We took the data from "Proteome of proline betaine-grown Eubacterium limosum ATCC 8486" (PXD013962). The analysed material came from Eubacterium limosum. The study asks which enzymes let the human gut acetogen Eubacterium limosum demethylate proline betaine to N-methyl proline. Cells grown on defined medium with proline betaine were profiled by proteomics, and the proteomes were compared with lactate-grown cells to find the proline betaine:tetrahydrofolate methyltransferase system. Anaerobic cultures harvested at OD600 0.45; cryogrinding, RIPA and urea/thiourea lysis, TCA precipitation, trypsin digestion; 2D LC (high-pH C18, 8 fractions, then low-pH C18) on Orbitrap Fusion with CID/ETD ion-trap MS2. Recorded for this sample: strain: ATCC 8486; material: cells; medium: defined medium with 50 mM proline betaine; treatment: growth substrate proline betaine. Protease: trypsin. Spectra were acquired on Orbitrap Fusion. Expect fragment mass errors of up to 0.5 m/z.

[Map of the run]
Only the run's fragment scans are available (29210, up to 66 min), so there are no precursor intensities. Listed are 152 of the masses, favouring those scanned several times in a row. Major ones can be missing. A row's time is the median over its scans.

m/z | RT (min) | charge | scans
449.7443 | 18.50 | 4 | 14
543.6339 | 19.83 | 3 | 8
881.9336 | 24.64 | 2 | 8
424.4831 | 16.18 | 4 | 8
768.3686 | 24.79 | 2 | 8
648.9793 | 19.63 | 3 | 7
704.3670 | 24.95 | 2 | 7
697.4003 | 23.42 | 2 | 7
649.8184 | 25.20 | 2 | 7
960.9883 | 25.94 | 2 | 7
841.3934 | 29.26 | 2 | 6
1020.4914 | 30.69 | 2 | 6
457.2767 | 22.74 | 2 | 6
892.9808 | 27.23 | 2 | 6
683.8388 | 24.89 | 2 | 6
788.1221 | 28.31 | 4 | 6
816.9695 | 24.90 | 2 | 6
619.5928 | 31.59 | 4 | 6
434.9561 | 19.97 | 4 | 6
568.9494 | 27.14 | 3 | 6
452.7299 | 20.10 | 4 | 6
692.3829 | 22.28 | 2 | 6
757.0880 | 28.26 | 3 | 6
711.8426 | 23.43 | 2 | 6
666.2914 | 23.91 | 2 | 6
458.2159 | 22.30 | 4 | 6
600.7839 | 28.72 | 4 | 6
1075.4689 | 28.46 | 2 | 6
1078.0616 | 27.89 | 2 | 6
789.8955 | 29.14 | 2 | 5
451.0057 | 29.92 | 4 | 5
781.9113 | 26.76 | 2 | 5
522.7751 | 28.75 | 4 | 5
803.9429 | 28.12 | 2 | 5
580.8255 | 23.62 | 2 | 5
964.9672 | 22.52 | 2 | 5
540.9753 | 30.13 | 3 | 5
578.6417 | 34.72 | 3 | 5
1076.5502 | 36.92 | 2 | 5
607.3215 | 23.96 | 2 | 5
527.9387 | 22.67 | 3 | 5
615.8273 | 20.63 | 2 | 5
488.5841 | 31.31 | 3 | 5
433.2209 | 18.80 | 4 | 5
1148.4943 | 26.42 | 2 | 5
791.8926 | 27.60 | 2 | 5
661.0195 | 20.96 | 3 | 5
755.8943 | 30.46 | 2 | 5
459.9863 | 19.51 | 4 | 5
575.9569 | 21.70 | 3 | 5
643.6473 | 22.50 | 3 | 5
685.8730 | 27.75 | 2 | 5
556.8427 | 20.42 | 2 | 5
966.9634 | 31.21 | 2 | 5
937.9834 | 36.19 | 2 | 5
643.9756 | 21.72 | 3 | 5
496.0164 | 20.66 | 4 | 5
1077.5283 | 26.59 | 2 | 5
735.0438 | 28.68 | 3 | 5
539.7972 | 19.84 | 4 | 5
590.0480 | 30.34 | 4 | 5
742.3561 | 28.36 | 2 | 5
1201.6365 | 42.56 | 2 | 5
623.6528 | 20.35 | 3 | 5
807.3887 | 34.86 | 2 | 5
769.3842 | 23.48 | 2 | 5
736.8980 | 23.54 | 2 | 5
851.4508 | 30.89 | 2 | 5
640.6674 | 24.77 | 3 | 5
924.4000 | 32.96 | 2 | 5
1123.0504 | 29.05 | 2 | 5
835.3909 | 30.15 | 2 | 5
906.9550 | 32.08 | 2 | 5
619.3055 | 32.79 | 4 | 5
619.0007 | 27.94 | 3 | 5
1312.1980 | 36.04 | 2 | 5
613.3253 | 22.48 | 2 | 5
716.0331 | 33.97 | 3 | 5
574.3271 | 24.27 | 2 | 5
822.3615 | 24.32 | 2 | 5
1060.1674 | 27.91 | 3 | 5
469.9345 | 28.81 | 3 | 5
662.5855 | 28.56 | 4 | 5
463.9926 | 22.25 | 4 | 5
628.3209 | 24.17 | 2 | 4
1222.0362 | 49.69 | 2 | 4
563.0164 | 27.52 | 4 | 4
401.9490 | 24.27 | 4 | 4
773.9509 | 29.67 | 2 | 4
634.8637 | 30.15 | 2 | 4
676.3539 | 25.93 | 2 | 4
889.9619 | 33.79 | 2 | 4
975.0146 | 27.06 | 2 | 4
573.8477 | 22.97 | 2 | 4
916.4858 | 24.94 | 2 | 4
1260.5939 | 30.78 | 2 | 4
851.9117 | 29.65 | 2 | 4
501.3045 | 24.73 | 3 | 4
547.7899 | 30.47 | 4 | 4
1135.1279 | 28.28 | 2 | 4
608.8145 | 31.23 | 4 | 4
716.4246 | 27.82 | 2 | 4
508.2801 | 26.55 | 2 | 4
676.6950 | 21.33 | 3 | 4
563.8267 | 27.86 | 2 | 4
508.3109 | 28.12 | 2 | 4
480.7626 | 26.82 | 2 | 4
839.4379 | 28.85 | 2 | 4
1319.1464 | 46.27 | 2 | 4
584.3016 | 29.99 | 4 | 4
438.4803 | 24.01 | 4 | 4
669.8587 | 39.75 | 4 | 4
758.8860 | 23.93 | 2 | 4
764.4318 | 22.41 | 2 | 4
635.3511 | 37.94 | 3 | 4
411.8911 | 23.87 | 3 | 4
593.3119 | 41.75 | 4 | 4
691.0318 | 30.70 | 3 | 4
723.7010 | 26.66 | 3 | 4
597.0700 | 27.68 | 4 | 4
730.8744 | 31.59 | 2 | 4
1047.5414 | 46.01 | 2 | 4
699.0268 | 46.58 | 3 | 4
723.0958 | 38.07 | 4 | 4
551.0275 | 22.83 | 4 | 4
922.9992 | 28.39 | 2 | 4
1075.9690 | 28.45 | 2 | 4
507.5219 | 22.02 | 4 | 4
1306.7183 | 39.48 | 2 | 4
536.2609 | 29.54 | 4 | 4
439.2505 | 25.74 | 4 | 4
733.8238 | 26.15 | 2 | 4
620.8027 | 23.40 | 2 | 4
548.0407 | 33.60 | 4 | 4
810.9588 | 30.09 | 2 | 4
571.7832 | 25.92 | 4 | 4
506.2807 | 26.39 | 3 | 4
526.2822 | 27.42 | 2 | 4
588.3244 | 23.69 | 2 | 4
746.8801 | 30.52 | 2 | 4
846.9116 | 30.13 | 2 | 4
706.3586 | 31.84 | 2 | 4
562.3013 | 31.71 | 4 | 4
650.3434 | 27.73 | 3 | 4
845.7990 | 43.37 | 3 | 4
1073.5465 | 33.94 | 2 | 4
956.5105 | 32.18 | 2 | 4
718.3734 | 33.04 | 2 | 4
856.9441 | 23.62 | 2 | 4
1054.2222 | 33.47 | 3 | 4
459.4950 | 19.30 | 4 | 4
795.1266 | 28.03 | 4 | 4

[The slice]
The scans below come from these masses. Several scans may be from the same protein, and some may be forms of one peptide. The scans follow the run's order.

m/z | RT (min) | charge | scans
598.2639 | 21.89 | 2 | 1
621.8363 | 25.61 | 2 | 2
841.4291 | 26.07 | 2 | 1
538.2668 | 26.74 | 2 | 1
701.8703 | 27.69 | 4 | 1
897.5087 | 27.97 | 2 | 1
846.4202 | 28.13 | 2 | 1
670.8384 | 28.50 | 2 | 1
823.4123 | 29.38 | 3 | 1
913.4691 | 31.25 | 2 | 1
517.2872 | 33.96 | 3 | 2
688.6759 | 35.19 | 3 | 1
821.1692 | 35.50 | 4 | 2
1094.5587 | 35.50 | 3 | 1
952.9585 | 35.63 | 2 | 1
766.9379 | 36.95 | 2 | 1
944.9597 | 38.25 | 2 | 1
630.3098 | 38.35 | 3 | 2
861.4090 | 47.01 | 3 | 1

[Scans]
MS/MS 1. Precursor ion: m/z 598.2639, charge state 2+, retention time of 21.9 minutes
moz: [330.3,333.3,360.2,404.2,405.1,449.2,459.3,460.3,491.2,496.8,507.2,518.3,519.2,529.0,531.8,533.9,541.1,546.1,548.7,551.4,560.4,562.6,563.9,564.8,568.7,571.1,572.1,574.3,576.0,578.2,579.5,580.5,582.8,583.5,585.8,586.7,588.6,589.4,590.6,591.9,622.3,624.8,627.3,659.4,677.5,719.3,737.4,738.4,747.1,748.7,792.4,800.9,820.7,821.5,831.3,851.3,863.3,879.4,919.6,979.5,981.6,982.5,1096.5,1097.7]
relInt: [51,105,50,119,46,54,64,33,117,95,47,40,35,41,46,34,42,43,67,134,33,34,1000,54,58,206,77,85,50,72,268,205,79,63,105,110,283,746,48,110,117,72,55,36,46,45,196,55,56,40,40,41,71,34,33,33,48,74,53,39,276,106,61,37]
Fragment assignments: -
Rank 1: no confident match

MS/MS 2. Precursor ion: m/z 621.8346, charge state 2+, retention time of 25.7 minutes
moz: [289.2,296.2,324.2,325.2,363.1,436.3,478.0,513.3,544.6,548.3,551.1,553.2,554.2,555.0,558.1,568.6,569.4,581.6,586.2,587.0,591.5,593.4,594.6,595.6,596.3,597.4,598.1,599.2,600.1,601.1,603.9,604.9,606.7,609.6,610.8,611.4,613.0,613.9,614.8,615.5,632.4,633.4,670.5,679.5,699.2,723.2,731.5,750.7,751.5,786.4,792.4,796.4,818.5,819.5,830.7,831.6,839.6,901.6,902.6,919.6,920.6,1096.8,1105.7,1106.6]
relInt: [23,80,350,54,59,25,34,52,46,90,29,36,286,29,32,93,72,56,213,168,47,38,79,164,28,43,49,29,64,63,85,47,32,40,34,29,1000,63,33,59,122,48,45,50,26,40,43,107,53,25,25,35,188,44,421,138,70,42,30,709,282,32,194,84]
Fragment assignments: [(289.2, "y3"), (436.3, "y4"), (632.4, "y6"), (731.5, "y7"), (818.5, "y8"), (919.6, "y9"), (1105.7, "y10"), (324.2, "b2"), (611.4, "b5"), (615.5, "y6-NH3"), (901.6, "y9-H2O"), (593.4, "b5-H2O"), (296.2, "a2"), (613.0, "parent-H2O++"), (633.4, "y6 isotope"), (819.5, "y8 isotope"), (920.6, "y9 isotope"), (1106.6, "y10 isotope")]
Rank 1: HWTSVPVFAAK
Estimated confidence: 0.99

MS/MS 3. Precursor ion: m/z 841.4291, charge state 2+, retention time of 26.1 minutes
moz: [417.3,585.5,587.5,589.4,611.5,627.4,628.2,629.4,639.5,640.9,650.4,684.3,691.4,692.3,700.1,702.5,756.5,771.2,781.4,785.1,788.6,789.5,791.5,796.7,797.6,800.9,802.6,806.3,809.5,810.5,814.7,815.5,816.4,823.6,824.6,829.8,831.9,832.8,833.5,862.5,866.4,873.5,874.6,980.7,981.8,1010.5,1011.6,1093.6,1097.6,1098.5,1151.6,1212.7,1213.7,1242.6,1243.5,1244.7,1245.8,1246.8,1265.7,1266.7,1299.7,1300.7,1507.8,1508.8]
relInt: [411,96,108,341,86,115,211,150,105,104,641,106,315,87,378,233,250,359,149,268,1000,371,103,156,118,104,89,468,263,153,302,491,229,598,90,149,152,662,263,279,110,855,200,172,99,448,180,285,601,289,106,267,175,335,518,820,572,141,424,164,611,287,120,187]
Fragment assignments: [(417.3, "y3"), (589.4, "y5"), (702.5, "y6"), (873.5, "y8"), (1010.5, "y9"), (1097.6, "y10"), (1212.7, "y11"), (1299.7, "y12"), (650.4, "y12++"), (700.1, "y13++"), (756.5, "y14++"), (785.1, "y15++"), (809.5, "b8"), (866.4, "b9"), (980.7, "b10"), (1093.6, "b11"), (1265.7, "b13"), (1507.8, "b15"), (791.5, "b8-H2O"), (781.4, "a8"), (832.8, "parent-H2O++"), (810.5, "b8 isotope"), (874.6, "y8 isotope"), (981.8, "b10 isotope"), (1011.6, "y9 isotope"), (1098.5, "y10 isotope"), (1213.7, "y11 isotope"), (1266.7, "b13 isotope"), (1300.7, "y12 isotope")]
Rank 1: IGLVSDSHGNLGDLER
Estimated confidence: 0.99

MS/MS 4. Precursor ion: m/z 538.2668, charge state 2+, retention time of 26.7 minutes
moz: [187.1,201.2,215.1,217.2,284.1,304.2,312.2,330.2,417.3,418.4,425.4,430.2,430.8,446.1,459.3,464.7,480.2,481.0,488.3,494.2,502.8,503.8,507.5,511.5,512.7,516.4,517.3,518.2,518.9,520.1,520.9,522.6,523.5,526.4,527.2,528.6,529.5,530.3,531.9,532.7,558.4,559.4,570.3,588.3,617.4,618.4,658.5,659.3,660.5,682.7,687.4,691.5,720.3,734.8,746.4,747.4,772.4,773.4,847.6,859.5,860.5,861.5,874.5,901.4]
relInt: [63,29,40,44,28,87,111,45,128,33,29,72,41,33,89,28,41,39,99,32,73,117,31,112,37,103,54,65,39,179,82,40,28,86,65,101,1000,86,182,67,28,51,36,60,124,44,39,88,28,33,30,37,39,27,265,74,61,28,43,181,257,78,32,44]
Fragment assignments: [(304.2, "y2"), (417.3, "y3"), (488.3, "y4"), (617.4, "y5"), (746.4, "y6"), (859.5, "y7"), (430.2, "y7++"), (217.2, "b2"), (330.2, "b3"), (459.3, "b4"), (588.3, "b5"), (659.3, "b6"), (772.4, "b7"), (901.4, "b8"), (312.2, "b3-H2O"), (570.3, "b5-H2O"), (529.5, "parent-H2O++"), (418.4, "y3 isotope"), (618.4, "y5 isotope"), (660.5, "b6 isotope"), (747.4, "y6 isotope"), (773.4, "b7 isotope")]
Rank 1: DTIEEALER
Estimated confidence: 0.99

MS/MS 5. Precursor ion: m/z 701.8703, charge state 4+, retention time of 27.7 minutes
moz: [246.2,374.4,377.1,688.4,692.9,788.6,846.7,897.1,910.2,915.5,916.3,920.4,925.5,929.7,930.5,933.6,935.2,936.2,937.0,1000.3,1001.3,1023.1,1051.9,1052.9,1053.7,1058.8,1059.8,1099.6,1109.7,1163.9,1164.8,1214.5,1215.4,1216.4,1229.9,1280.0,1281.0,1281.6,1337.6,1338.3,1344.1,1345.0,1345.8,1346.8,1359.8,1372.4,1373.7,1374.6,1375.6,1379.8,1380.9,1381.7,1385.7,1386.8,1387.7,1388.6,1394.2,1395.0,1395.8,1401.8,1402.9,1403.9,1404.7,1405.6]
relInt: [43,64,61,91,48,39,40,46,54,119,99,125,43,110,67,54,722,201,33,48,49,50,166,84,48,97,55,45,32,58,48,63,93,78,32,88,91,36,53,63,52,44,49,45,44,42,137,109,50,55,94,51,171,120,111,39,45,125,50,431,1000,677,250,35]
Fragment assignments: -
Rank 1: unidentified

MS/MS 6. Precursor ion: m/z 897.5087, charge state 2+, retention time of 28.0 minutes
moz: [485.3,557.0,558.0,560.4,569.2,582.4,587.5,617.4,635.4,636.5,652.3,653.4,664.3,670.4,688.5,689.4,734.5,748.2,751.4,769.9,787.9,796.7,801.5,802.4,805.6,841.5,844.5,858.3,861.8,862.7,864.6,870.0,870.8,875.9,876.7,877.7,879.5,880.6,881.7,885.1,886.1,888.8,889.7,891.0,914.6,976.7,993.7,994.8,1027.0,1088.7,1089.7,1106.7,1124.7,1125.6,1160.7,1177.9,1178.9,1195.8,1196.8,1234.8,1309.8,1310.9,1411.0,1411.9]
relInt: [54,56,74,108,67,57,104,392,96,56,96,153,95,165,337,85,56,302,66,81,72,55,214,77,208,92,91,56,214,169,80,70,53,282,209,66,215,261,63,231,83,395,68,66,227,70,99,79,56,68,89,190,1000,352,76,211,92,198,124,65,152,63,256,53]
Fragment assignments: [(560.4, "y6"), (617.4, "y7"), (688.5, "y8"), (801.5, "y9"), (914.6, "y10"), (1124.7, "y12"), (1195.8, "y13"), (1309.8, "y14"), (1411.0, "y15"), (769.9, "y16++"), (805.6, "y17++"), (485.3, "b5"), (670.4, "b7"), (880.6, "b9"), (993.7, "b10"), (1106.7, "b11"), (1177.9, "b12"), (1234.8, "b13"), (582.4, "b6-NH3"), (652.3, "b7-H2O"), (653.4, "b7-NH3"), (976.7, "b10-NH3"), (1088.7, "b11-H2O"), (1089.7, "b11-NH3"), (1160.7, "b12-NH3"), (888.8, "parent-H2O++"), (689.4, "y8 isotope"), (802.4, "y9 isotope"), (881.7, "b9 isotope"), (994.8, "b10 isotope"), (1125.6, "y12 isotope"), (1178.9, "b12 isotope"), (1196.8, "y13 isotope"), (1310.9, "y14 isotope"), (1411.9, "y15 isotope")]
Rank 1: IAAQTNAPILLAGPTGTGK
Estimated confidence: 0.99

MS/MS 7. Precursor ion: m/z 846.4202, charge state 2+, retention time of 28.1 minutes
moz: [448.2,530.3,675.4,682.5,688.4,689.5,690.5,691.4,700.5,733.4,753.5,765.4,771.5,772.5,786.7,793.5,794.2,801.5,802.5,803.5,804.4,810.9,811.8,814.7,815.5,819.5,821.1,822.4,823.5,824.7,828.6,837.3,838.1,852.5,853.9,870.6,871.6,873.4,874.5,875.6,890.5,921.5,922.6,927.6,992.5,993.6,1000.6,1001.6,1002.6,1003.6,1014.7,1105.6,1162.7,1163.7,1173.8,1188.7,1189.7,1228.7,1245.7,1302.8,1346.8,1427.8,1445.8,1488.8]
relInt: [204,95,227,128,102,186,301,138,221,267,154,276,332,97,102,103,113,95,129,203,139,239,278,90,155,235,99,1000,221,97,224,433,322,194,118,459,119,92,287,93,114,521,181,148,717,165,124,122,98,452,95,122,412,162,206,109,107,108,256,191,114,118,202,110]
Fragment assignments: [(448.2, "y4"), (765.4, "y7"), (822.4, "y8"), (921.5, "y9"), (992.5, "y10"), (1105.6, "y11"), (1162.7, "y12"), (530.3, "b5"), (700.5, "b7"), (771.5, "b8"), (870.6, "b9"), (927.6, "b10"), (1488.8, "b15"), (682.5, "b7-H2O"), (753.5, "b8-H2O"), (852.5, "b9-H2O"), (837.3, "parent-H2O++"), (772.5, "b8 isotope"), (823.5, "y8 isotope"), (871.6, "b9 isotope"), (922.6, "y9 isotope"), (993.6, "y10 isotope"), (1163.7, "y12 isotope")]
Rank 1: VTDTLGLAVGDTTEDGK
Estimated confidence: 0.99

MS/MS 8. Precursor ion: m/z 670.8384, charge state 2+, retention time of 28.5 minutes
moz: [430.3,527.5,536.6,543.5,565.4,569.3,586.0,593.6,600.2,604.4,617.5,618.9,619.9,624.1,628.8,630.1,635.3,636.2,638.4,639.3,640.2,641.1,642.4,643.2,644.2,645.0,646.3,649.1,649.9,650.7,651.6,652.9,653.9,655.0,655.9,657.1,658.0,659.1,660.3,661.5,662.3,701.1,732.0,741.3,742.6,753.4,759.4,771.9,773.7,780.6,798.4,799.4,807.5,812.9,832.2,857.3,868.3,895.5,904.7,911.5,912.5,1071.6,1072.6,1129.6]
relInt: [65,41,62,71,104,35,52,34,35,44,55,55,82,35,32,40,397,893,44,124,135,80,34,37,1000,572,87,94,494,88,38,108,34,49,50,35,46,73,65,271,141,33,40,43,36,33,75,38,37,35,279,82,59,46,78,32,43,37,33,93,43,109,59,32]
Fragment assignments: [(569.3, "y4"), (640.2, "y5"), (741.3, "y6"), (798.4, "y7"), (911.5, "y8"), (1071.6, "y9"), (430.3, "b4"), (543.5, "b5"), (600.2, "b6"), (799.4, "y7 isotope"), (912.5, "y8 isotope"), (1072.6, "y9 isotope")]
Rank 1: IGVC[Carbamidomethyl]LGTAC[Carbamidomethyl]YVK
Estimated confidence: 0.99

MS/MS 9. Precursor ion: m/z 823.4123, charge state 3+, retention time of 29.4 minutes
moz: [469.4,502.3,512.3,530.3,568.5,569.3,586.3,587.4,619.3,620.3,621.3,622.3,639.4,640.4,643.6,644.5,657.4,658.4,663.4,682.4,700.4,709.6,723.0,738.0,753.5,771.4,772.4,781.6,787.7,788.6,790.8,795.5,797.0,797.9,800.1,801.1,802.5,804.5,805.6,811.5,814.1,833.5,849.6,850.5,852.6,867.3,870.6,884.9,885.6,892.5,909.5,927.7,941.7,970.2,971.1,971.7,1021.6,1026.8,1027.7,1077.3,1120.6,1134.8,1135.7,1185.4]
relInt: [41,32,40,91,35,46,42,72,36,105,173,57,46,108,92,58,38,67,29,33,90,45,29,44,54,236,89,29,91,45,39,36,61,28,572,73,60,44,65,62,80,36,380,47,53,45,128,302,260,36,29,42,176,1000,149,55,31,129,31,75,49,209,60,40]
Compared with scan 7, the neutral mass is about 776.39 Da heavier. Recurring here: scan 7's b5, b7, b8, b9 and b10.
Fragment assignments: [(795.5, "y7"), (663.4, "y12++"), (800.1, "y15++"), (849.6, "y16++"), (884.9, "y17++"), (941.7, "y18++"), (970.2, "y19++"), (1026.8, "y20++"), (1134.8, "y22++"), (530.3, "b5"), (587.4, "b6"), (700.4, "b7"), (771.4, "b8"), (870.6, "b9"), (927.7, "b10"), (569.3, "b6-H2O"), (682.4, "b7-H2O"), (909.5, "b10-H2O"), (772.4, "b8 isotope")]
Rank 1: VTDTLGLAVGDTTEDGKFSVDATR
Estimated confidence: 0.99

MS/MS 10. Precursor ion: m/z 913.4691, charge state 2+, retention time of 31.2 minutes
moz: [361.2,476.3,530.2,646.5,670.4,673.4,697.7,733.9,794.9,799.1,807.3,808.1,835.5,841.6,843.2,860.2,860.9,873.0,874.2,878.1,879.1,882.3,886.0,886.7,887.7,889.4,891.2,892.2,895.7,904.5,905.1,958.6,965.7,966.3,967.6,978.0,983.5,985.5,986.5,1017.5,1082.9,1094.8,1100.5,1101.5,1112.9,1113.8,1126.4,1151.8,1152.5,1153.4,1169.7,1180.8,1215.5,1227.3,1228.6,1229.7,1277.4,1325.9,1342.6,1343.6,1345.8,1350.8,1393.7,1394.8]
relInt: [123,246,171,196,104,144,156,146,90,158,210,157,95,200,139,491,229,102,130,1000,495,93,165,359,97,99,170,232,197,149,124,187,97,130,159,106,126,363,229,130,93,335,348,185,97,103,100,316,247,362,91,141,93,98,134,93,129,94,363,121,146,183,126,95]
Fragment assignments: [(361.2, "y3"), (476.3, "y4"), (646.5, "y6"), (985.5, "y9"), (1100.5, "y10"), (1228.6, "y11"), (1342.6, "y12"), (841.6, "b8"), (1180.8, "b11"), (1350.8, "b13"), (967.6, "y9-H2O"), (904.5, "parent-H2O++"), (986.5, "y9 isotope"), (1101.5, "y10 isotope"), (1229.7, "y11 isotope"), (1343.6, "y12 isotope")]
Rank 1: VLSALNQDPLEAVDEGR
Estimated confidence: 0.99

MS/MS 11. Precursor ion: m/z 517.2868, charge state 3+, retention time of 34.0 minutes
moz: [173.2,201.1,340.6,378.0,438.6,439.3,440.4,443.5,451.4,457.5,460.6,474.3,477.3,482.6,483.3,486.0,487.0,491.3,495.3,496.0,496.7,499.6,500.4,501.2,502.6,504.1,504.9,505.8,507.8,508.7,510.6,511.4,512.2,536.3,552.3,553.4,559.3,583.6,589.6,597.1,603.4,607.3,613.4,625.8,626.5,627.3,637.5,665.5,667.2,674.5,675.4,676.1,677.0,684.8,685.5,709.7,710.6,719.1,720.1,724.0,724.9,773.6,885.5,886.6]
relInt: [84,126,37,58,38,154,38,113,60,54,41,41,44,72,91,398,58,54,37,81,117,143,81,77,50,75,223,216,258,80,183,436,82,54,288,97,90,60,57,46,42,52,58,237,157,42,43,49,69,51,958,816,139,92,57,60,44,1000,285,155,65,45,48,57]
Fragment assignments: [(439.3, "y3"), (552.3, "y4"), (665.5, "y5"), (625.8, "y10++"), (675.4, "y11++"), (719.1, "y12++"), (201.1, "b2"), (885.5, "b8"), (443.5, "b8++"), (684.8, "b12++"), (173.2, "a2"), (511.4, "parent-H2O+++"), (440.4, "y3 isotope"), (553.4, "y4 isotope")]
Rank 1: LSVNEVKDILEKY
Estimated confidence: 0.99

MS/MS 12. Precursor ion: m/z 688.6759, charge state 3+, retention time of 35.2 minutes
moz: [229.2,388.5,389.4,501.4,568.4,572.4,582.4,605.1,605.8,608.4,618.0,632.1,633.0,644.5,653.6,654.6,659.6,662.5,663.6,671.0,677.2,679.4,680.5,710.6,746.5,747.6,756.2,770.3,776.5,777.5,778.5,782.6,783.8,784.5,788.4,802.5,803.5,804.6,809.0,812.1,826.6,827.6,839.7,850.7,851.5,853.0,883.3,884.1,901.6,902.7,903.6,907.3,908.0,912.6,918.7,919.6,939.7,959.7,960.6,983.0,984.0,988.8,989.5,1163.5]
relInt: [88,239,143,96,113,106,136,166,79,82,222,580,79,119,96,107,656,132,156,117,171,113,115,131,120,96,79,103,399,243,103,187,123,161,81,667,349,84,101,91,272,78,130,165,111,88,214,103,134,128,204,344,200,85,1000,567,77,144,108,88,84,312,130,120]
Fragment assignments: [(501.4, "y4"), (572.4, "y5"), (802.5, "y7"), (901.6, "y8"), (826.6, "y14++"), (918.7, "y16++"), (983.0, "y17++"), (229.2, "b2"), (1163.5, "b10"), (582.4, "b10++"), (632.1, "b11++"), (782.6, "b14++"), (959.7, "b17++"), (784.5, "y7-H2O"), (679.4, "b6-H2O"), (803.5, "y7 isotope")]
Rank 1: VEAIFHMGDYVDDALQIK
Estimated confidence: 0.99

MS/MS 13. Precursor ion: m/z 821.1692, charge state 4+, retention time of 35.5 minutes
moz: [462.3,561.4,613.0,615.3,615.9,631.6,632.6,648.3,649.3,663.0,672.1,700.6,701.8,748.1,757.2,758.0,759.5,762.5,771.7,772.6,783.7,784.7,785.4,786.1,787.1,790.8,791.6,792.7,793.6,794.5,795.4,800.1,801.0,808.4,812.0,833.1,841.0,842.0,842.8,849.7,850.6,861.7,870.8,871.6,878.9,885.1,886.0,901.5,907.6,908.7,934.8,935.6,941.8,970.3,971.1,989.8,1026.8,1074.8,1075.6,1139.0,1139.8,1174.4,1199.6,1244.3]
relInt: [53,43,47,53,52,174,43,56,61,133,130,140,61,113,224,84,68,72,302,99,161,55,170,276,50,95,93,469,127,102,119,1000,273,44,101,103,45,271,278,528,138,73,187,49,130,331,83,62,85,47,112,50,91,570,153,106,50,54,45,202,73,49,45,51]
Fragment assignments: [(561.4, "y5"), (648.3, "y6"), (795.4, "y7"), (613.0, "y11++"), (771.7, "y14++"), (800.1, "y15++"), (849.7, "y16++"), (885.1, "y17++"), (941.8, "y18++"), (970.3, "y19++"), (1026.8, "y20++"), (615.3, "b12++"), (672.1, "b13++"), (700.6, "b14++"), (792.7, "b16++"), (842.0, "b17++"), (870.8, "b18++"), (907.6, "b27+++"), (833.1, "b17-H2O++"), (785.4, "a8")]
Rank 1: GSQAILDKVTDTLGLAVGDTTEDGKFSVDATR as its M+1 isotope
Estimated confidence: 0.90

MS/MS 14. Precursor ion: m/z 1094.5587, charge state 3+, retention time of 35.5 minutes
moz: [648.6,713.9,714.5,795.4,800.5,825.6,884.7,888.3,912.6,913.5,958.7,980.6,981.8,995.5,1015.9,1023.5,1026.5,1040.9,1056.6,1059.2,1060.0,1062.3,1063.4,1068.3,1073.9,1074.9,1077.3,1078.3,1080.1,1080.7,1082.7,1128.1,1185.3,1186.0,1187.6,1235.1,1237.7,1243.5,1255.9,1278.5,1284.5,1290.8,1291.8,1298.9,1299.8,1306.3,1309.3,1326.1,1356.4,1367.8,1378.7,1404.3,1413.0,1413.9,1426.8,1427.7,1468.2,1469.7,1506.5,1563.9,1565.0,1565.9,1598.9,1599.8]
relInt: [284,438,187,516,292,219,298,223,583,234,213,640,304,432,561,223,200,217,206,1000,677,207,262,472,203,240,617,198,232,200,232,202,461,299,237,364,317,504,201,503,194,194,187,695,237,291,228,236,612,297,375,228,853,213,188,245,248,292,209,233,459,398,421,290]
Fragment assignments: [(648.6, "y6"), (795.4, "y7"), (980.6, "y9"), (1426.8, "y13"), (1598.9, "y15"), (1026.5, "y20++"), (1077.3, "y21++"), (1185.3, "y23++"), (1235.1, "y24++"), (1298.9, "y25++"), (1356.4, "y26++"), (1413.0, "y27++"), (1469.7, "y28++"), (912.6, "b9"), (1243.5, "b25++"), (1468.2, "b29++"), (913.5, "b9 isotope"), (981.8, "y9 isotope"), (1599.8, "y15 isotope")]
Rank 1: GSQAILDKVTDTLGLAVGDTTEDGKFSVDATR as its M+1 isotope
Estimated confidence: 0.90

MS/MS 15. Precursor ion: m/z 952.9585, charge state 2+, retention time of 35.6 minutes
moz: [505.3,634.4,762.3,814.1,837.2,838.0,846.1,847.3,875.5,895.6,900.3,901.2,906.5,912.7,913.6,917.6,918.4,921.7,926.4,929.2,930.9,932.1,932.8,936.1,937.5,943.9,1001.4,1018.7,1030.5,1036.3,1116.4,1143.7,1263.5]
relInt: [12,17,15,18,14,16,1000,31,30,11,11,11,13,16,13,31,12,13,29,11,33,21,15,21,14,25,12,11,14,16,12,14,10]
Fragment assignments: [(875.5, "y7"), (846.1, "y14++"), (917.6, "b8"), (943.9, "parent-H2O++"), (918.4, "b8 isotope")]
Rank 1: DVPGC[Carbamidomethyl]LM[Oxidation]QILQETQEK
Estimated confidence: 0.99

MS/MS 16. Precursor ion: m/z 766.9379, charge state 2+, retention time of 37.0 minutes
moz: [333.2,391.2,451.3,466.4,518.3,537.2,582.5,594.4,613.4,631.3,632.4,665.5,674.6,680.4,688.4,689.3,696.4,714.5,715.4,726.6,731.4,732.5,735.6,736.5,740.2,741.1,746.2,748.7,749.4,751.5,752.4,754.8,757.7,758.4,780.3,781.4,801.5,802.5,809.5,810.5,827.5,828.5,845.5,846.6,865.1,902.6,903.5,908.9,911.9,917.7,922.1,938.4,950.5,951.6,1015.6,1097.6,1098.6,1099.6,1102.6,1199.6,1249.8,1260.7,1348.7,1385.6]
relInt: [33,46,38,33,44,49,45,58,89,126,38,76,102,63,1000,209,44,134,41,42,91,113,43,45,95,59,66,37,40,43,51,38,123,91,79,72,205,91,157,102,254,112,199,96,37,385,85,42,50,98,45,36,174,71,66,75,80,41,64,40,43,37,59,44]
Fragment assignments: [(391.2, "y3"), (688.4, "y6"), (801.5, "y7"), (902.6, "y8"), (1015.6, "y9"), (1102.6, "y10"), (1249.8, "y11"), (518.3, "b5"), (631.3, "b6"), (732.5, "b7"), (845.5, "b8"), (613.4, "b6-H2O"), (714.5, "b7-H2O"), (827.5, "b8-H2O"), (632.4, "b6 isotope"), (689.3, "y6 isotope"), (715.4, "b7-H2O isotope"), (802.5, "y7 isotope"), (828.5, "b8-H2O isotope"), (846.6, "b8 isotope"), (903.5, "y8 isotope")]
Rank 1: LAVFSITLPSLSER
Estimated confidence: 0.99

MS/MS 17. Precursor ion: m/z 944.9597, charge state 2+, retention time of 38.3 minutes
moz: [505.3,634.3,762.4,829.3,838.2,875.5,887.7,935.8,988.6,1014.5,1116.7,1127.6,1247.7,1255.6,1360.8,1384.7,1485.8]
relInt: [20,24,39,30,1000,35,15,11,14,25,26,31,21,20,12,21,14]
Fragment assignments: [(505.3, "y4"), (634.3, "y5"), (762.4, "y6"), (875.5, "y7"), (988.6, "y8"), (1116.7, "y9"), (1247.7, "y10"), (838.2, "y14++"), (1014.5, "b9"), (1127.6, "b10"), (1255.6, "b11"), (1384.7, "b12"), (1485.8, "b13")]
Rank 1: DVPGC[Carbamidomethyl]LMQILQETQEK
Estimated confidence: 0.99

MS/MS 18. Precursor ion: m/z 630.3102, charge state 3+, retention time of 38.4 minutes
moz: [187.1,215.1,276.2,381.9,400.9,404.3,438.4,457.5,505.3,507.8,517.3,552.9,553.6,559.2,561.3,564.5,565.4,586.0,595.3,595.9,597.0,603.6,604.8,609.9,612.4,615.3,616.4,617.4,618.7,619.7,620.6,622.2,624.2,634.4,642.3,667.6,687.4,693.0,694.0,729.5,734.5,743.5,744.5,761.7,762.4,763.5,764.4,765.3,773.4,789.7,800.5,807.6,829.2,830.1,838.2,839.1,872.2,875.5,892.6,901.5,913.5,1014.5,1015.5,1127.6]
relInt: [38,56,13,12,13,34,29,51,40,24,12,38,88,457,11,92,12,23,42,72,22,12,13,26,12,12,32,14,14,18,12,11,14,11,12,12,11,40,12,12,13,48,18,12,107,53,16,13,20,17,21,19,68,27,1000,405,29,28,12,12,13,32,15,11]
Same neutral mass as scan 17, in a different charge state and at about the same time. The peaks in common include scan 17's b9, b10, y4, y6, y7 and y14++.
Fragment assignments: [(404.3, "y3"), (505.3, "y4"), (762.4, "y6"), (875.5, "y7"), (438.4, "y7++"), (559.2, "y9++"), (838.2, "y14++"), (215.1, "b2"), (773.4, "b7"), (901.5, "b8"), (1014.5, "b9"), (507.8, "b9++"), (1127.6, "b10"), (564.5, "b10++"), (693.0, "b12++"), (743.5, "b13++"), (872.2, "b15++"), (616.4, "y5-H2O"), (187.1, "a2"), (617.4, "y5-H2O isotope"), (763.5, "y6 isotope"), (1015.5, "b9 isotope")]
Rank 1: DVPGC[Carbamidomethyl]LMQILQETQEK
Estimated confidence: 0.99

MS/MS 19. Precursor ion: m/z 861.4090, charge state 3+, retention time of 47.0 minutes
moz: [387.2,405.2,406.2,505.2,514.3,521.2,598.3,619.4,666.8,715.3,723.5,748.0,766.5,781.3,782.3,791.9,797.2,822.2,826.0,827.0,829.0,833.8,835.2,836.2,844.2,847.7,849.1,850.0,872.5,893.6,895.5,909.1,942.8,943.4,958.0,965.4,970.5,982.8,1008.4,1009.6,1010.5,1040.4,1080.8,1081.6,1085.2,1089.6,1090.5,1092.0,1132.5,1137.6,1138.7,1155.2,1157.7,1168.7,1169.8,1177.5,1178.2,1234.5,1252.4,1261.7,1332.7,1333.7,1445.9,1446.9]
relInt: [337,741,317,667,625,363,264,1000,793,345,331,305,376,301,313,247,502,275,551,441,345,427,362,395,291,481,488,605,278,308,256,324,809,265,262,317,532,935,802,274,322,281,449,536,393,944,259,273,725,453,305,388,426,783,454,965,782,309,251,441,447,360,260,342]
Fragment assignments: -
Rank 1: no confident match

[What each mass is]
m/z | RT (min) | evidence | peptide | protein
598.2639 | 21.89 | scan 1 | unknown | -
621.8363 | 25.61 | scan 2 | HWTSVPVFAAK | Phosphoesterase (A0A6N3EXM3)
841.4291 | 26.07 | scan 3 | IGLVSDSHGNLGDLER | Phosphoesterase (A0A6N3EXM3)
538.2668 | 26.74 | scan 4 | DTIEEALER | Sigma-54-dependent Fis family transcriptional regulator (A0AAC9QTN6)
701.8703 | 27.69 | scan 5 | unknown | -
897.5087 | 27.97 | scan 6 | IAAQTNAPILLAGPTGTGK | Sigma-54-dependent Fis family transcriptional regulator (A0AAC9QTN6)
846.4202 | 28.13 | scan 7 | VTDTLGLAVGDTTEDGK | NADH-quinone oxidoreductase subunit E (A0AAC9QV83)
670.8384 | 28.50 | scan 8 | IGVC[Carbamidomethyl]LGTAC[Carbamidomethyl]YVK | NADH-quinone oxidoreductase subunit E (A0AAC9QV83)
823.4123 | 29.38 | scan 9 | VTDTLGLAVGDTTEDGKFSVDATR | NADH-quinone oxidoreductase subunit E (A0AAC9QV83)
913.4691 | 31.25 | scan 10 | VLSALNQDPLEAVDEGR | Sigma-54-dependent Fis family transcriptional regulator (A0AAC9QTN6)
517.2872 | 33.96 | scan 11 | LSVNEVKDILEKY | NADH-quinone oxidoreductase subunit E (A0AAC9QV83)
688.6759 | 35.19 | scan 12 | VEAIFHMGDYVDDALQIK | Phosphoesterase (A0A6N3EXM3)
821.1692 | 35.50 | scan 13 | GSQAILDKVTDTLGLAVGDTTEDGKFSVDATR as its M+1 isotope | NADH-quinone oxidoreductase subunit E (A0AAC9QV83)
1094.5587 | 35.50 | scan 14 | GSQAILDKVTDTLGLAVGDTTEDGKFSVDATR as its M+1 isotope | NADH-quinone oxidoreductase subunit E (A0AAC9QV83)
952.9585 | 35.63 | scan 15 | DVPGC[Carbamidomethyl]LM[Oxidation]QILQETQEK | NADH-quinone oxidoreductase subunit E (A0AAC9QV83)
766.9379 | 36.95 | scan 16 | LAVFSITLPSLSER | Sigma-54-dependent Fis family transcriptional regulator (A0AAC9QTN6)
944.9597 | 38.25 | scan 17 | DVPGC[Carbamidomethyl]LMQILQETQEK | NADH-quinone oxidoreductase subunit E (A0AAC9QV83)
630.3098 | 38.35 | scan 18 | DVPGC[Carbamidomethyl]LMQILQETQEK | NADH-quinone oxidoreductase subunit E (A0AAC9QV83)
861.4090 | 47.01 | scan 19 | unknown | -

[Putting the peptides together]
- Scans 2, 3 and 12: 3 peptides of Phosphoesterase (ELLFYP34_00122, A0A6N3EXM3). These scans cover residues 3-18 and 26-54 of its 166 residues.
- Scans 4, 6, 10 and 16: 4 peptides of Sigma-54-dependent Fis family transcriptional regulator (B2M23_07985, A0AAC9QTN6). These scans cover residues 6-14, 178-196, 297-313 and 322-335 of its 481 residues.
- Scans 7, 8, 9, 11, 13, 14, 15, 17 and 18: 6 peptides of NADH-quinone oxidoreductase subunit E (B2M23_11915, A0AAC9QV83). These scans cover residues 33-48, 91-134 and 155-167 of its 167 residues.